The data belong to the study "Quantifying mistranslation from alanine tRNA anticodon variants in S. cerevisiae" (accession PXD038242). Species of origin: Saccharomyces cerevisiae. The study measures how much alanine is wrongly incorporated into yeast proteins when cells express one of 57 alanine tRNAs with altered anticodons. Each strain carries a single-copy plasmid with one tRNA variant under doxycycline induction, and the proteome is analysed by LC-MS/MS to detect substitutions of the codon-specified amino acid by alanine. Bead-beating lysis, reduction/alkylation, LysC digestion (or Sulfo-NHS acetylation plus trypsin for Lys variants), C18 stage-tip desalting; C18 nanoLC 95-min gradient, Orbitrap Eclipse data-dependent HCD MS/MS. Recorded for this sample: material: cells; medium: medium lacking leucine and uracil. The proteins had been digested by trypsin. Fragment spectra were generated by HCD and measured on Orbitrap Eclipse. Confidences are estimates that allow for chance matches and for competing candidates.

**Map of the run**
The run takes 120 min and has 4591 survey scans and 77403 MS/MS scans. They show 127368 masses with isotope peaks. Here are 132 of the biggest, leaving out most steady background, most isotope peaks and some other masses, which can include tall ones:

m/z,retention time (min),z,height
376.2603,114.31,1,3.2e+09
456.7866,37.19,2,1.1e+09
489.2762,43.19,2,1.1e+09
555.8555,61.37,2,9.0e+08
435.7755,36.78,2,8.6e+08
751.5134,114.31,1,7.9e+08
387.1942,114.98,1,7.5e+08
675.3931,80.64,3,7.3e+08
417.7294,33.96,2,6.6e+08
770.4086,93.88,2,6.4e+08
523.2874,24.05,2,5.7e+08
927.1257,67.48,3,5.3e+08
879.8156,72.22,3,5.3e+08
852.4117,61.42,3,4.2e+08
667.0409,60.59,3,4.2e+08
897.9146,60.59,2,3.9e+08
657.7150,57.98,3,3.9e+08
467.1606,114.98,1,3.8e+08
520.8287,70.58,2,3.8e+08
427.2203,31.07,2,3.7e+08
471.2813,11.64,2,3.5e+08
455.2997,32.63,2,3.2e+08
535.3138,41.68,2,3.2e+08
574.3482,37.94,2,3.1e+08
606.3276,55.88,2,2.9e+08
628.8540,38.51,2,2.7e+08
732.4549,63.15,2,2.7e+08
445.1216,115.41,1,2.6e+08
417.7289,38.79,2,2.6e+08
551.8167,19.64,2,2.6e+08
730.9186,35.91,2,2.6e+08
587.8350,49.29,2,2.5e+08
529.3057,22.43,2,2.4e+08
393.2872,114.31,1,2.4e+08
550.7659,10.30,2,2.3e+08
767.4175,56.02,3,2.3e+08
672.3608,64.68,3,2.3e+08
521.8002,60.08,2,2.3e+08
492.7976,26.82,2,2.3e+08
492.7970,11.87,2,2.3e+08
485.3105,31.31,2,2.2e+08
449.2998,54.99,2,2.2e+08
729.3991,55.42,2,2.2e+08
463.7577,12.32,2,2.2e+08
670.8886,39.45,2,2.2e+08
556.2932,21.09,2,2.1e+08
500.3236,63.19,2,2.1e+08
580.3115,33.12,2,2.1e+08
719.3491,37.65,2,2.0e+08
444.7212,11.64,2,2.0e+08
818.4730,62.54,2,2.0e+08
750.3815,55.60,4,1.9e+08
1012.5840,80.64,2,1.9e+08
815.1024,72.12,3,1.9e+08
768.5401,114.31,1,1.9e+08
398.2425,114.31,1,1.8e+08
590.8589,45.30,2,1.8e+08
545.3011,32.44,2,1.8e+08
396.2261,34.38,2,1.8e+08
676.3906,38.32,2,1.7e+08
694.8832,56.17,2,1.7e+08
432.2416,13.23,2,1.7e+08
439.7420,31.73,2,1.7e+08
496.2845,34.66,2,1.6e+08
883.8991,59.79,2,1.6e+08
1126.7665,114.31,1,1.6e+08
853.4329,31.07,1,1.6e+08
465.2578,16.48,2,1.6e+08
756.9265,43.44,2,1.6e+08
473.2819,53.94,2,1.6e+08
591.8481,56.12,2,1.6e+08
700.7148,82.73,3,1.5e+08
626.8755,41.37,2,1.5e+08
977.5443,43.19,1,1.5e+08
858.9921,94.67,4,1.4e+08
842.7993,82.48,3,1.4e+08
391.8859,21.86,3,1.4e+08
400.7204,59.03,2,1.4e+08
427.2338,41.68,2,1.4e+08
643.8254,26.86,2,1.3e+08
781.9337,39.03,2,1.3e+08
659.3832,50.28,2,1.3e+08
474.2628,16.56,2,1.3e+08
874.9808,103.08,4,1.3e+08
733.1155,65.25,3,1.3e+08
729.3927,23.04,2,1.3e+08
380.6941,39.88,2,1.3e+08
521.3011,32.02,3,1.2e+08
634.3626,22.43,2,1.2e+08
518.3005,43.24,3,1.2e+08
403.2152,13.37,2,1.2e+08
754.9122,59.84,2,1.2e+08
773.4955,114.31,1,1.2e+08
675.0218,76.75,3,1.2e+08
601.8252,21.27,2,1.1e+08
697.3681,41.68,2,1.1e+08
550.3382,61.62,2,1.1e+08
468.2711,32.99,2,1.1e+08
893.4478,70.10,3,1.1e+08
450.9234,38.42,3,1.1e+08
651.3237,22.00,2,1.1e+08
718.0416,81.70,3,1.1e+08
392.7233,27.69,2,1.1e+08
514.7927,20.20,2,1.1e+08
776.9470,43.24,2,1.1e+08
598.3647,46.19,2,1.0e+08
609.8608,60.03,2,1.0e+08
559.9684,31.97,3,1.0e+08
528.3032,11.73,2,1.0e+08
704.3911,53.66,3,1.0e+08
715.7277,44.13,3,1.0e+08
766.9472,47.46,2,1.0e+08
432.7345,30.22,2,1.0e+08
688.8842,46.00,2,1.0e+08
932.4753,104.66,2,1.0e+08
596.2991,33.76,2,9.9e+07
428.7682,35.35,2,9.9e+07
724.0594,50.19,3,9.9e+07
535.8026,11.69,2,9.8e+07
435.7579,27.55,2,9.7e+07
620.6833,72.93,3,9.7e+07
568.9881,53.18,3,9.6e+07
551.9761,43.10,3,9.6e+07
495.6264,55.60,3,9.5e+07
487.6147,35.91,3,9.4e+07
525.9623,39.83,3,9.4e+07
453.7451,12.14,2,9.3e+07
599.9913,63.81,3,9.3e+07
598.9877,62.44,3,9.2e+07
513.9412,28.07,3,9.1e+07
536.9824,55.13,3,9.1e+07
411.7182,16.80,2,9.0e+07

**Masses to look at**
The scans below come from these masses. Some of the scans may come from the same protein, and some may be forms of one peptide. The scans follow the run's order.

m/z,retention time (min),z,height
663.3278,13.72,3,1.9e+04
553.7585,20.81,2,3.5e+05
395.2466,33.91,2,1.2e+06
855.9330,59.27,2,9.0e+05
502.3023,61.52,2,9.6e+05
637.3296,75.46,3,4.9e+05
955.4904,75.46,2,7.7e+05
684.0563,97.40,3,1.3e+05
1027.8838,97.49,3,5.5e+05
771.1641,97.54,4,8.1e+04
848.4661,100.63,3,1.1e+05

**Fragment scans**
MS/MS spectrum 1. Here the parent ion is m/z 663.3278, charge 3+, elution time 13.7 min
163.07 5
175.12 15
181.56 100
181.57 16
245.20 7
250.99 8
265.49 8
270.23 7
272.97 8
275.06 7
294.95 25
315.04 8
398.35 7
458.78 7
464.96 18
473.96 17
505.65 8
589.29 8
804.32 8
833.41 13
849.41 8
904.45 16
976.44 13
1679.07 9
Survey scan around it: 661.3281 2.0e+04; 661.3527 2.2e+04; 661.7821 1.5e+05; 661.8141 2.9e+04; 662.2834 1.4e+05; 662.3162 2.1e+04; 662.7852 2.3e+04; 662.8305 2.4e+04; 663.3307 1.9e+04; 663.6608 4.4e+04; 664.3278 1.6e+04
Peak annotations: nothing assigned
Best hit: unknown

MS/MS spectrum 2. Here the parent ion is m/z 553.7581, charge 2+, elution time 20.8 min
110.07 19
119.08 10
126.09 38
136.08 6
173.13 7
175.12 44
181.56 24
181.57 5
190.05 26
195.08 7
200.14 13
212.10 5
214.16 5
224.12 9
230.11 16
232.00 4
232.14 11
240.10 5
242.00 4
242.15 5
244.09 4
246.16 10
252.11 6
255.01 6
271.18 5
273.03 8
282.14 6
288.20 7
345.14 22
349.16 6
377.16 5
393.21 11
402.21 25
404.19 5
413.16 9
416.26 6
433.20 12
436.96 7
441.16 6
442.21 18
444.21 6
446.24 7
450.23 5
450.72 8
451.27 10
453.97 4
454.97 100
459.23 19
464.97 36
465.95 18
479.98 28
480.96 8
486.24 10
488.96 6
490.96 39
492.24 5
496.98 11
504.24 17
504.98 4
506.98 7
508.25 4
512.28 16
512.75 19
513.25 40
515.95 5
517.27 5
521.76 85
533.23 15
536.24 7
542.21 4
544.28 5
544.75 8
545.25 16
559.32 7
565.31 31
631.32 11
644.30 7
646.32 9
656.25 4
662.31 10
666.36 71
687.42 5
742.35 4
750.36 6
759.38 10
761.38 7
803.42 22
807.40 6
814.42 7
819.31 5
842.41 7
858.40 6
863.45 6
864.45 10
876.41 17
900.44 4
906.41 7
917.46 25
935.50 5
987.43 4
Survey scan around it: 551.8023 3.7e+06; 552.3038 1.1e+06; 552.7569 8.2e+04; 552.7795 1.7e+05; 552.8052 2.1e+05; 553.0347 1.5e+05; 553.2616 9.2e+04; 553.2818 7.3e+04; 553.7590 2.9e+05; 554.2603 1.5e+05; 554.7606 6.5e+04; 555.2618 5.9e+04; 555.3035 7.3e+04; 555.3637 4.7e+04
Peak annotations: y1 +R at 175.12 | y2 +L at 288.20 | y3 +Y at 451.27 | y4 +N at 565.31 | y5 +T at 666.36 | y6 +H at 803.42 | y6^2 at 402.21 | y7 +N at 917.46 | y7^2 at 459.23 | b1 +(ac)-M(ox) at 190.05 | b3 +NH at 441.16 | b4 +T at 542.21 | b5 +N at 656.25 | b6 +Y at 819.31 | y2-NH3 at 271.18 | y6-H2O^2 at 393.21 | y7-H2O^2 at 450.23 | y7-NH3^2 at 450.72 | b2-CH4SO at 240.10 | b3-CH4SO at 377.16 | a3 at 413.16 | prec-CH4SO^2 at 521.76 | prec-H2O^2 at 544.75 | prec-NH3^2 at 545.25 | Imm-H at 110.07 | Imm-Y at 136.08
Best hit: (ac)-M(ox)NHTNYLR
Probability correct: 0.90
Protein: General negative regulator of transcription subunit 1 (CDC39, P25655)

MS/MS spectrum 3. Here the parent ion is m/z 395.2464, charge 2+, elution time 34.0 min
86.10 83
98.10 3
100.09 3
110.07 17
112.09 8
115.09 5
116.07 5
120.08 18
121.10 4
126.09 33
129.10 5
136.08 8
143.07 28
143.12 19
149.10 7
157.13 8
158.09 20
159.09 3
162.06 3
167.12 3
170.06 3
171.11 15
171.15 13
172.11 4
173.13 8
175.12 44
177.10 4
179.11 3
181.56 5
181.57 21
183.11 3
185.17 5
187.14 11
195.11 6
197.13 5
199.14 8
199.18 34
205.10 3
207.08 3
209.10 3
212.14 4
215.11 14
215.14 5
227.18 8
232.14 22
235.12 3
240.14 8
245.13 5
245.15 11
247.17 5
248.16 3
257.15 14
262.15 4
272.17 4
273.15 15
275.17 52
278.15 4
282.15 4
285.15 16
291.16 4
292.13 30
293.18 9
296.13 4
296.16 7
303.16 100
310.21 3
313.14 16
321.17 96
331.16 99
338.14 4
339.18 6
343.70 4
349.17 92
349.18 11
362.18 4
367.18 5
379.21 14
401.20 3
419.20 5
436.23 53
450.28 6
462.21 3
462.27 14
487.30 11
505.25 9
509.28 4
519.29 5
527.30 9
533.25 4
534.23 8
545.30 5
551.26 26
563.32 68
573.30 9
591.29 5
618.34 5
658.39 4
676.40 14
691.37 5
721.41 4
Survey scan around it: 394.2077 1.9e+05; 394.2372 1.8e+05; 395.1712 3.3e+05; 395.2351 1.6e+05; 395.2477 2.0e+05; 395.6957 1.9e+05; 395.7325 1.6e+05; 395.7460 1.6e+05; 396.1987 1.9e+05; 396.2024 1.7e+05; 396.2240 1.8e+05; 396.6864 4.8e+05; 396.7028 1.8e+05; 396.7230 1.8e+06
Peak annotations: y1 +R at 175.12 | y2 +S at 262.15 | y3 +S at 349.18 | y4 +L at 462.27 | y5 +T at 563.32 | y6 +L at 676.40 | b2 +LL at 227.18 | y1-NH3 at 158.09 | y2-NH3 at 245.13 | y5-H2O at 545.30 | y6-H2O at 658.39 | b3-H2O at 310.21 | a2 at 199.18 | Imm-L/I at 86.10 | Imm-R-NH3 at 112.09
Best hit: LLTLSSR
Probability correct: 0.95
Protein: General negative regulator of transcription subunit 1 (CDC39, P25655)

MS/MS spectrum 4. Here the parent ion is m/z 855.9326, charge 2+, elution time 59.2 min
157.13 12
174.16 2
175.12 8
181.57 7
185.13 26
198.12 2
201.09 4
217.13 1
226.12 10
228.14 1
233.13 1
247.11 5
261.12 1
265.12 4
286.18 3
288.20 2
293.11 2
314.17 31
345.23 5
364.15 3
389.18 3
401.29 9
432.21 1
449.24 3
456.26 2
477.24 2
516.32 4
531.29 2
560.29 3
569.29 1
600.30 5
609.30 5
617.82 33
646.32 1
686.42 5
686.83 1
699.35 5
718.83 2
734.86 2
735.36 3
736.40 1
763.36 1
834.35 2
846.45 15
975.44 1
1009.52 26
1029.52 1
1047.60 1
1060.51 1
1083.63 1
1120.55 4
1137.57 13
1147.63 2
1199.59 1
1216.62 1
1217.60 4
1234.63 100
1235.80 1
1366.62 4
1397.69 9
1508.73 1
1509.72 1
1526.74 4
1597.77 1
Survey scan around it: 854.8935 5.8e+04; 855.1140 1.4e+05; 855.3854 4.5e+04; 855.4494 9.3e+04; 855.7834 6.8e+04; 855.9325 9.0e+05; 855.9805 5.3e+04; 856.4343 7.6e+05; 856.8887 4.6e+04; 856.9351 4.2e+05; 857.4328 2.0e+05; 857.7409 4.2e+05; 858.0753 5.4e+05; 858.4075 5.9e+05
Peak annotations: y1 +R at 175.12 | y2 +L at 288.20 | y3 +L at 401.29 | y4 +D at 516.32 | y5 +K(ac) at 686.42 | y6 +C(cam) at 846.45 | y7 +Y at 1009.52 | y8 +Q at 1137.57 | y8^2 at 569.29 | y9 +P at 1234.63 | y9^2 at 617.82 | y10 +Y at 1397.69 | y10^2 at 699.35 | y11 +E at 1526.74 | y12 +A at 1597.77 | b2 +LA at 185.13 | b3 +E at 314.17 | b4 +Y at 477.24 | y8-NH3 at 1120.55 | y8-H2O^2 at 560.29 | y9-H2O at 1216.62 | y9-NH3 at 1217.60 | y9-NH3^2 at 609.30 | y11-H2O at 1508.73 | y11-NH3 at 1509.72 | a2 at 157.13 | a3 at 286.18 | a4 at 449.24 | int. PQ-CO at 198.12 | int. AE at 201.09 | int. PQ at 226.12 | int. YP-CO at 233.13 | int. YP at 261.12 | int. EY-CO at 265.12 | int. EY at 293.11 | int. AEY at 364.15 | int. YPQ at 389.18 | int. PQYC(cam)K(ac)D at 834.35
Best hit: LAEYPQYC(cam)K(ac)DLLR
Probability correct: 0.99
Protein: General negative regulator of transcription subunit 1 (CDC39, P25655)

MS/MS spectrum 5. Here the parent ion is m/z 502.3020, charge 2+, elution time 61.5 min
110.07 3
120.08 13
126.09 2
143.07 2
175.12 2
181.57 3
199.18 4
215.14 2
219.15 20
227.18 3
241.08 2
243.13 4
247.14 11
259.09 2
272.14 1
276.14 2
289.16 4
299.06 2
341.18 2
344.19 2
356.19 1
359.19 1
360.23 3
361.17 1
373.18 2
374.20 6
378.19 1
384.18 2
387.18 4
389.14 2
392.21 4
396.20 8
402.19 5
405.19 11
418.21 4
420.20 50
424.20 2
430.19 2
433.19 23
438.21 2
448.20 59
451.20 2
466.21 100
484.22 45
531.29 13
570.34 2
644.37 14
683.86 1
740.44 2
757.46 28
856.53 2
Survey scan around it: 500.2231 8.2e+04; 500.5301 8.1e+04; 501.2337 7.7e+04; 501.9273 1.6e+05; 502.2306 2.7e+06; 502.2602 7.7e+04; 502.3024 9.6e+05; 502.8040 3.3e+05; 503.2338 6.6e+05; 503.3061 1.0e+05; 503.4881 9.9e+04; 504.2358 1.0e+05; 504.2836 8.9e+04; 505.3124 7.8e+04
Peak annotations: y1 +R at 175.12 | y2 +N at 289.16 | y3 +E at 418.21 | y4 +I at 531.29 | y5 +L at 644.37 | y6 +L at 757.46 | y7 +V at 856.53 | b2 +FV at 247.14 | b3 +L at 360.23 | y2-NH3 at 272.14 | y6-NH3 at 740.44 | a2 at 219.15 | Imm-F at 120.08
Best hit: FVLLIENR
Probability correct: 0.99
Protein: General negative regulator of transcription subunit 1 (CDC39, P25655)

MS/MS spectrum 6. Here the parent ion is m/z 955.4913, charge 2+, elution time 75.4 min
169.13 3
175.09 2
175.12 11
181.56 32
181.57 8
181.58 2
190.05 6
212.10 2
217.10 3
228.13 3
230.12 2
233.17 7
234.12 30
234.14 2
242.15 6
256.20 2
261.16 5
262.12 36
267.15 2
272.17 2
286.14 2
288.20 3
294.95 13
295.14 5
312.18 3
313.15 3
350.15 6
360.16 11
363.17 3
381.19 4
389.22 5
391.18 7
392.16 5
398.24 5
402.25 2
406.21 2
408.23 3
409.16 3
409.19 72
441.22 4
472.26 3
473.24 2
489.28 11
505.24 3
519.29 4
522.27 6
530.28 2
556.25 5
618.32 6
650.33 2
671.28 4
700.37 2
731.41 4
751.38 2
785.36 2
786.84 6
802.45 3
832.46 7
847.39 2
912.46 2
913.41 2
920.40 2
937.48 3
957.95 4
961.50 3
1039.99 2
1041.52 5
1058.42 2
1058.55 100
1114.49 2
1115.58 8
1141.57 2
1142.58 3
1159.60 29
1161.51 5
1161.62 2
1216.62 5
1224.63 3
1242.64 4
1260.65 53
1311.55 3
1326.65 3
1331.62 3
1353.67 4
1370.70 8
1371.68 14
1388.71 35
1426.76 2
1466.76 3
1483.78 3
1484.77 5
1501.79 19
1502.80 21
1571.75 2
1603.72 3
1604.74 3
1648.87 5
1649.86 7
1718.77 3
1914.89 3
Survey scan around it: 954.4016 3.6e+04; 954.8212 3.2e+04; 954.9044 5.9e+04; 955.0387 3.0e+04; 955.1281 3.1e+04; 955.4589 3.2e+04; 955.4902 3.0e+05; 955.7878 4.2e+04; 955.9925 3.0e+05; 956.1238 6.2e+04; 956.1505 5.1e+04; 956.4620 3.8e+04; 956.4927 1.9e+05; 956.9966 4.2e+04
Peak annotations: y1 +R at 175.12 | y2 +L at 288.20 | y3 +N at 402.25 | y4 +S at 489.28 | y5 +E at 618.32 | y6 +L at 731.41 | y7 +T at 832.46 | y8 +E at 961.50 | y9 +P at 1058.55 | y10 +T at 1159.60 | y11 +T at 1260.65 | y12 +Q at 1388.71 | y13 +L at 1501.79 | y14 +F at 1648.87 | b2 +NF at 262.12 | b3 +F at 409.19 | b4 +L at 522.27 | b5 +Q at 650.33 | b6 +T at 751.38 | y4-NH3 at 472.26 | y9-NH3 at 1041.52 | y10-NH3 at 1142.58 | y11-H2O at 1242.64 | y12-H2O at 1370.70 | y12-NH3 at 1371.68 | y13-H2O at 1483.78 | y13-NH3 at 1484.77 | b3-H2O at 391.18 | b3-NH3 at 392.16 | b4-NH3 at 505.24 | a2 at 234.12 | a3 at 381.19 | int. QT-H2O at 212.10 | int. NL at 228.13 | int. QT at 230.12 | int. FL-CO at 233.17 | int. LQ at 242.15 | int. FL at 261.16 | int. FF-CO at 267.15 | int. FF at 295.14 | int. FLQ at 389.22 | int. FFL at 408.23 | y13 iso1 at 1502.80
Best hit: NFFLQTTPETLESNLR
Probability correct: 0.99
Protein: General negative regulator of transcription subunit 1 (CDC39, P25655)

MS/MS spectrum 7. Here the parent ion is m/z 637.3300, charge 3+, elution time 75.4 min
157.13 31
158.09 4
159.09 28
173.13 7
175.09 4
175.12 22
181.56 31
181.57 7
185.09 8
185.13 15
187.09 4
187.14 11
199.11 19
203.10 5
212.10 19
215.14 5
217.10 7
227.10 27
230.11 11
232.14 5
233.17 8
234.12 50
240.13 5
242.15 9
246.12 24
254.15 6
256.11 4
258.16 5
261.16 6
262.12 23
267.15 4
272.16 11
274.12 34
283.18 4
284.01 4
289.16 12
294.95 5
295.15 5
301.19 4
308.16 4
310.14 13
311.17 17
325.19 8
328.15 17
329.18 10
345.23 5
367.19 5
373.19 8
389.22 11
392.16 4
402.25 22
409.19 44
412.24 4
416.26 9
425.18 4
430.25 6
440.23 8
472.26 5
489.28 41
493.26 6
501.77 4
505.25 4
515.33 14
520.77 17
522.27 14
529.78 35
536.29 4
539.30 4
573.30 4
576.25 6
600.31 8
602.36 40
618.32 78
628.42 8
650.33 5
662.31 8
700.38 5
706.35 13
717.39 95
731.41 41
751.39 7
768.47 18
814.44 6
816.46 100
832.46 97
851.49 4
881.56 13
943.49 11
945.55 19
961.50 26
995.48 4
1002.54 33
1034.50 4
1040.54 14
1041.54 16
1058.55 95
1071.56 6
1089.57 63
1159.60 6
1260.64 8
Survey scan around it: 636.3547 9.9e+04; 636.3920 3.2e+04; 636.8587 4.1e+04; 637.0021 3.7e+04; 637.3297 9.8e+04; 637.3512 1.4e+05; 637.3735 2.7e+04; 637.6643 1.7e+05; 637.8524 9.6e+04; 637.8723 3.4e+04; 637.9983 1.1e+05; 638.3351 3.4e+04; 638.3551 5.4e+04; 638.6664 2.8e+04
Same neutral mass as scan 6, in a different charge state and at about the same time. The peaks in common include scan 6's y4, y5, y6, y7, y8, y9, y10 and y11.
Peak annotations: y1 +R at 175.12 | y3 +NL at 402.25 | y4 +S at 489.28 | y5 +E at 618.32 | y6 +L at 731.41 | y7 +T at 832.46 | y8 +E at 961.50 | y9 +P at 1058.55 | y9^2 at 529.78 | y10 +T at 1159.60 | y11 +T at 1260.64 | b2 +NF at 262.12 | b3 +F at 409.19 | b4 +L at 522.27 | b5 +Q at 650.33 | b6 +T at 751.39 | y1-NH3 at 158.09 | y4-NH3 at 472.26 | y5-H2O at 600.31 | y7-H2O at 814.44 | y8-H2O at 943.49 | y9-H2O at 1040.54 | y9-H2O^2 at 520.77 | b3-NH3 at 392.16 | b4-NH3 at 505.25 | a2 at 234.12 | int. TT-H2O at 185.09 | int. TL-CO at 187.14 | int. TP at 199.11 | int. TT at 203.10 | int. QT-H2O at 212.10 | int. TL at 215.14 | int. PE at 227.10 | int. QT at 230.11 | int. FL-CO at 233.17 | int. LQ at 242.15 | int. FL at 261.16 | int. FF-CO at 267.15 | int. FF at 295.15 | int. TPE-H2O at 310.14 | int. TPE at 328.15 | int. FLQ at 389.22 | int. FFLQ at 536.29 | y9-H2O iso1 at 1041.54
Best hit: NFFLQTTPETLESNLR
Probability correct: 0.99
Protein: General negative regulator of transcription subunit 1 (CDC39, P25655)

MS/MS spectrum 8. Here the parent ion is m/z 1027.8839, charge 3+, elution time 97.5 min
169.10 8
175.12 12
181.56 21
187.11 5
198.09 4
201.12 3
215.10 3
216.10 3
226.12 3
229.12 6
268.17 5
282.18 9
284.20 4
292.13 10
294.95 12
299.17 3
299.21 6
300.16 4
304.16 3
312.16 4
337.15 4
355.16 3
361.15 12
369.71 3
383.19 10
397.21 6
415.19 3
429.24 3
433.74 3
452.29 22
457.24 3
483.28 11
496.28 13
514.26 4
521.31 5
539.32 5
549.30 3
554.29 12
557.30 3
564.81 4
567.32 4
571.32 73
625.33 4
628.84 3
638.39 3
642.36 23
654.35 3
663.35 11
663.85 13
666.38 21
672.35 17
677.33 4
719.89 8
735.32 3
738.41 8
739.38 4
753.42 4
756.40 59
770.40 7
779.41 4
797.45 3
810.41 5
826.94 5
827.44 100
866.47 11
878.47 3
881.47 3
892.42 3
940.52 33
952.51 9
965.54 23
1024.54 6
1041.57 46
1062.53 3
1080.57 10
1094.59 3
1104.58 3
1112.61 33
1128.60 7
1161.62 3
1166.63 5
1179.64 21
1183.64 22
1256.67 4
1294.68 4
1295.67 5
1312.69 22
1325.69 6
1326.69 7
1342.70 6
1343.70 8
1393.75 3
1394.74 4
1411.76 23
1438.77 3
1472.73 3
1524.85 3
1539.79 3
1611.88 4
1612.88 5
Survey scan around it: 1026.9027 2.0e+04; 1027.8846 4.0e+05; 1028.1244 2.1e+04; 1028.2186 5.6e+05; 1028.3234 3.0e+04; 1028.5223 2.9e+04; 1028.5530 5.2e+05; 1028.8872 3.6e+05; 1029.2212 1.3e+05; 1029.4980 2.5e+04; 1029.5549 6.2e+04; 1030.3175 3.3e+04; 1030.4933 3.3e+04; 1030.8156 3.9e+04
Peak annotations: y1 +R at 175.12 | y2 +E at 304.16 | y4 +PK(ac) at 571.32 | y5 +A at 642.36 | y6 +N at 756.40 | y7 +A at 827.44 | y8 +L at 940.52 | y9 +T at 1041.57 | y10 +A at 1112.61 | y11 +A at 1183.64 | y12 +E at 1312.69 | y13 +V at 1411.76 | y14 +I at 1524.85 | y15 +S at 1611.88 | b2 +DV at 215.10 | b3 +P at 312.16 | b4 +A at 383.19 | b5 +L at 496.28 | b6 +K(ac) at 666.38 | b7 +S at 753.42 | b8 +Q at 881.47 | b9 +A at 952.51 | b10 +Q at 1080.57 | b11 +V at 1179.64 | b12 +Y at 1342.70 | y3-NH3 at 457.24 | y4-NH3 at 554.29 | y5-NH3 at 625.33 | y6-NH3 at 739.38 | y7-NH3 at 810.41 | y9-NH3 at 1024.54 | y10-H2O at 1094.59 | y11-NH3 at 1166.63 | y12-H2O at 1294.68 | y12-NH3 at 1295.67 | y13-H2O at 1393.75 | y13-NH3 at 1394.74 | b11-H2O at 1161.62 | b12-NH3^2 at 663.35 | b14-H2O at 1539.79 | b14-H2O^2 at 770.40 | b15-H2O^2 at 826.94 | a2 at 187.11 | a6 at 638.39 | int. PA at 169.10 | int. SQ-H2O at 198.09 | int. SI at 201.12 | int. SQ at 216.10 | int. VE at 229.12 | int. PK(ac) at 268.17 | int. PAL at 282.18 | int. LK(ac) at 284.20 | int. YQ at 292.13 | int. AQV at 299.17 | int. K(ac)E at 300.16 | int. PK(ac)E at 397.21 | int. SQAQ at 415.19 | int. SIVE at 429.24 | int. PALK(ac) at 452.29 | int. PALK(ac)S at 539.32 | b12-NH3^2 iso1 at 663.85 | b12 iso1 at 1343.70 | y15 iso1 at 1612.88
Best hit: DVPALK(ac)SQAQVYQSIVEAATLANAPK(ac)ER
Probability correct: 0.90
Protein: General negative regulator of transcription subunit 1 (CDC39, P25655)

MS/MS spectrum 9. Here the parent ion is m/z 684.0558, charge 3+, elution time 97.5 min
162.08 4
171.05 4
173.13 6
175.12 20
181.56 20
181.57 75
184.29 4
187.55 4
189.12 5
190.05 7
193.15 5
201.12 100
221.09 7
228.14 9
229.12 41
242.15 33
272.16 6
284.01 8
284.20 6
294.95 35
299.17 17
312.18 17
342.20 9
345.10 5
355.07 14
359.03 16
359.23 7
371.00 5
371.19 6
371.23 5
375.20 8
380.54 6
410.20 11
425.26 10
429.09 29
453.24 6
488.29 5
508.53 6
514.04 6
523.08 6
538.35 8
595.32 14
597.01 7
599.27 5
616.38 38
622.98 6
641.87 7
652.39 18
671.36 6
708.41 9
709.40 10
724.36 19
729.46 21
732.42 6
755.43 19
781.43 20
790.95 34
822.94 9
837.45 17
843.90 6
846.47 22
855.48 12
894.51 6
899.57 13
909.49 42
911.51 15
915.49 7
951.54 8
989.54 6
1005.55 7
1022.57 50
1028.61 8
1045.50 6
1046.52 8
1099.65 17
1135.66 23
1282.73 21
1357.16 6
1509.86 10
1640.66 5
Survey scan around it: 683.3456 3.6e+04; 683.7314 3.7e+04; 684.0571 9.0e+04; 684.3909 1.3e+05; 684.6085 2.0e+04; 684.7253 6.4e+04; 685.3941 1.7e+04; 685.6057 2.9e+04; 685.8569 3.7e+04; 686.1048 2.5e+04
Peak annotations: y1 +R at 175.12 | y2 +H at 312.18 | y3 +L at 425.26 | y4 +L at 538.35 | y5 +N at 652.39 | y6 +E at 781.43 | y7 +Q at 909.49 | y8 +L at 1022.57 | y9 +L at 1135.66 | y10 +F at 1282.73 | y10^2 at 641.87 | y12 +GK(ac) at 1509.86 | y12^2 at 755.43 | y13^2 +A at 790.95 | y15^2 +LQ at 911.51 | b2 +DI at 229.12 | b3 +L at 342.20 | b8 at 915.49 | y8-NH3 at 1005.55 | y14-NH3^2 at 846.47 | a2 at 201.12 | int. GK(ac) at 228.14 | int. LQ at 242.15 | int. AGK(ac) at 299.17 | int. LQE at 371.19 | int. GK(ac)F at 375.20 | int. GK(ac)FL at 488.29
Best hit: DILQAGK(ac)FLLQENLLHR
Probability correct: 0.99
Protein: General negative regulator of transcription subunit 1 (CDC39, P25655)

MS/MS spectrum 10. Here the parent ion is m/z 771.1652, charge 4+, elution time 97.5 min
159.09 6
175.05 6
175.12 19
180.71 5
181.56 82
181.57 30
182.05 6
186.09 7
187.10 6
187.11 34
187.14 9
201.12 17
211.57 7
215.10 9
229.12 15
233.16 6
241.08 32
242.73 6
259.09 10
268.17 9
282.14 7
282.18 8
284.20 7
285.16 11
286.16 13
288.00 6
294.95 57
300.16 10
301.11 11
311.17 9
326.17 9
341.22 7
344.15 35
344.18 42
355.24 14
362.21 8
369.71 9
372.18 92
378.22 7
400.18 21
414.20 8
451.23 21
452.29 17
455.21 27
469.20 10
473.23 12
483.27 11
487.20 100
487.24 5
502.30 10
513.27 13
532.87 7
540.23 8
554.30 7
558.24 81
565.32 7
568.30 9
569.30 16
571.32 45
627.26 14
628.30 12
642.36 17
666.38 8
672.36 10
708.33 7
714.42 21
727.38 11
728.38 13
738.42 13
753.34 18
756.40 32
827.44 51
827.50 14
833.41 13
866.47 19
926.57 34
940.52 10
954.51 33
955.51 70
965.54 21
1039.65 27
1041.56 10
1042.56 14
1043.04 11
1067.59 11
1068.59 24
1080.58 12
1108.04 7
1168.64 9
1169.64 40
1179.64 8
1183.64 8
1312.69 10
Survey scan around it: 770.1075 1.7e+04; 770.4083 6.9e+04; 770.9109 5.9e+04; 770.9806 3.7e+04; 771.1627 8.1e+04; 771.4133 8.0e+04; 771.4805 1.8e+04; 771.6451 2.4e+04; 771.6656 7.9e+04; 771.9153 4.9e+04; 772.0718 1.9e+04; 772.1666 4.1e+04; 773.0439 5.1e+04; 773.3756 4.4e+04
Peak annotations: y1 +R at 175.12 | y4 +PK(ac)E at 571.32 | y4^2 at 286.16 | y5 +A at 642.36 | y6 +N at 756.40 | y7 +A at 827.44 | y8 +L at 940.52 | y9 +T at 1041.56 | y11 +AA at 1183.64 | y12 +E at 1312.69 | b2 +DV at 215.10 | b6 at 666.38 | b10 at 1080.58 | b11 +V at 1179.64 | y4-NH3 at 554.30 | b13-NH3^2 at 727.38 | a2 at 187.11
Best hit: DVPALK(ac)SQAQVYQSIVEAATLANAPK(ac)ER
Probability correct: 0.40
Competing matches: another sequence or form 0.60
Protein: General negative regulator of transcription subunit 1 (CDC39, P25655), if the peptide is right

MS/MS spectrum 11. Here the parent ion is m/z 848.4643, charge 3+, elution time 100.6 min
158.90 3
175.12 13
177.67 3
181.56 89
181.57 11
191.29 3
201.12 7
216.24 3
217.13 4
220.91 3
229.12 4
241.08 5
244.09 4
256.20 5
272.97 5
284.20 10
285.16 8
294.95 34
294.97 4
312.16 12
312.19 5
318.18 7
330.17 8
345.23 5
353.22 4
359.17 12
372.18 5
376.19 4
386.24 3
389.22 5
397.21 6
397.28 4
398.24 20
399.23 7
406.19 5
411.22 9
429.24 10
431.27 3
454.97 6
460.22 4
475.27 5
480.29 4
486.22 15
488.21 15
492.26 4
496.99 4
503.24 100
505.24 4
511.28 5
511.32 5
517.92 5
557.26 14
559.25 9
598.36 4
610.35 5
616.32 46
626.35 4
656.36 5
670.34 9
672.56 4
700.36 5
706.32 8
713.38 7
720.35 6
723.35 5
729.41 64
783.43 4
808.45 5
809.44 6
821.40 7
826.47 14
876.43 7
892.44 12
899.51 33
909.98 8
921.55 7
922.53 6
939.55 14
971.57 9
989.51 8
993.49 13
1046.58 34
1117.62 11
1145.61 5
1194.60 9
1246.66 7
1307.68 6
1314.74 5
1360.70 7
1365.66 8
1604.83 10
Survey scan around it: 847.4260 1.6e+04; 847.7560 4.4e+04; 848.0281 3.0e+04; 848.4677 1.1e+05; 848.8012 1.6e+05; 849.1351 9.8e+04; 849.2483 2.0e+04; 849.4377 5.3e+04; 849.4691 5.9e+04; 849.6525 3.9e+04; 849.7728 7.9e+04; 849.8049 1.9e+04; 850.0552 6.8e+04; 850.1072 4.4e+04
Peak annotations: y1 +R at 175.12 | y3 +C(cam)A at 406.19 | y4 +P at 503.24 | y5 +L at 616.32 | y6 +I at 729.41 | y7 +K(ac) at 899.51 | y8 +F at 1046.58 | y9 +A at 1117.62 | y10 +E at 1246.66 | y11 +N at 1360.70 | y13 +PF at 1604.83 | b2 +LD at 229.12 | b3 +T at 330.17 | b4 +V at 429.24 | b6 +IN at 656.36 | b7 +K(ac) at 826.47 | b8 +L at 939.55 | y4-NH3 at 486.22 | b3-H2O at 312.16 | b4-H2O at 411.22 | b7-H2O at 808.45 | b7-NH3 at 809.44 | b8-H2O at 921.55 | b8-NH3 at 922.53 | a2 at 201.12 | int. NE at 244.09 | int. K(ac)L-CO at 256.20 | int. K(ac)L at 284.20 | int. NK(ac) at 285.16 | int. FK(ac) at 318.18 | int. PFN at 359.17 | int. AFK(ac) at 389.22 | int. K(ac)IL at 397.28 | int. INK(ac) at 398.24 | int. FK(ac)I at 431.27 | int. PFNE at 488.21 | int. INK(ac)L at 511.32 | int. PFNEA at 559.25 | int. PFNEAF at 706.32
Best hit: LDTVINK(ac)LPFNEAFK(ac)ILPC(cam)AR
Probability correct: 0.90
Protein: General negative regulator of transcription subunit 1 (CDC39, P25655)

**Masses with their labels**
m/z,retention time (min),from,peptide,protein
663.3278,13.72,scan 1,unlabelled,-
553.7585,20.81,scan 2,(ac)-M(ox)NHTNYLR,CDC39
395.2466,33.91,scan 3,LLTLSSR,CDC39
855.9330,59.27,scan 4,LAEYPQYC(cam)K(ac)DLLR,CDC39
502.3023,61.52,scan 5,FVLLIENR,CDC39
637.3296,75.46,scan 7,NFFLQTTPETLESNLR,CDC39
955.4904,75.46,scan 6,NFFLQTTPETLESNLR,CDC39
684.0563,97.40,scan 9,DILQAGK(ac)FLLQENLLHR,CDC39
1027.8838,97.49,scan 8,DVPALK(ac)SQAQVYQSIVEAATLANAPK(ac)ER,CDC39
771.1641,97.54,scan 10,DVPALK(ac)SQAQVYQSIVEAATLANAPK(ac)ER (only a guess),"CDC39, if the peptide is right"
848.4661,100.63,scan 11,LDTVINK(ac)LPFNEAFK(ac)ILPC(cam)AR,CDC39

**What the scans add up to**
- Scans 2, 3, 4, 5, 6, 7, 8, 9 and 11: 8 peptides of General negative regulator of transcription subunit 1 (CDC39, P25655). These scans cover residues 69-92, 163-186, 398-405, 468-488 and 714-754 of its 2108 residues. Scan 10 may belong here too.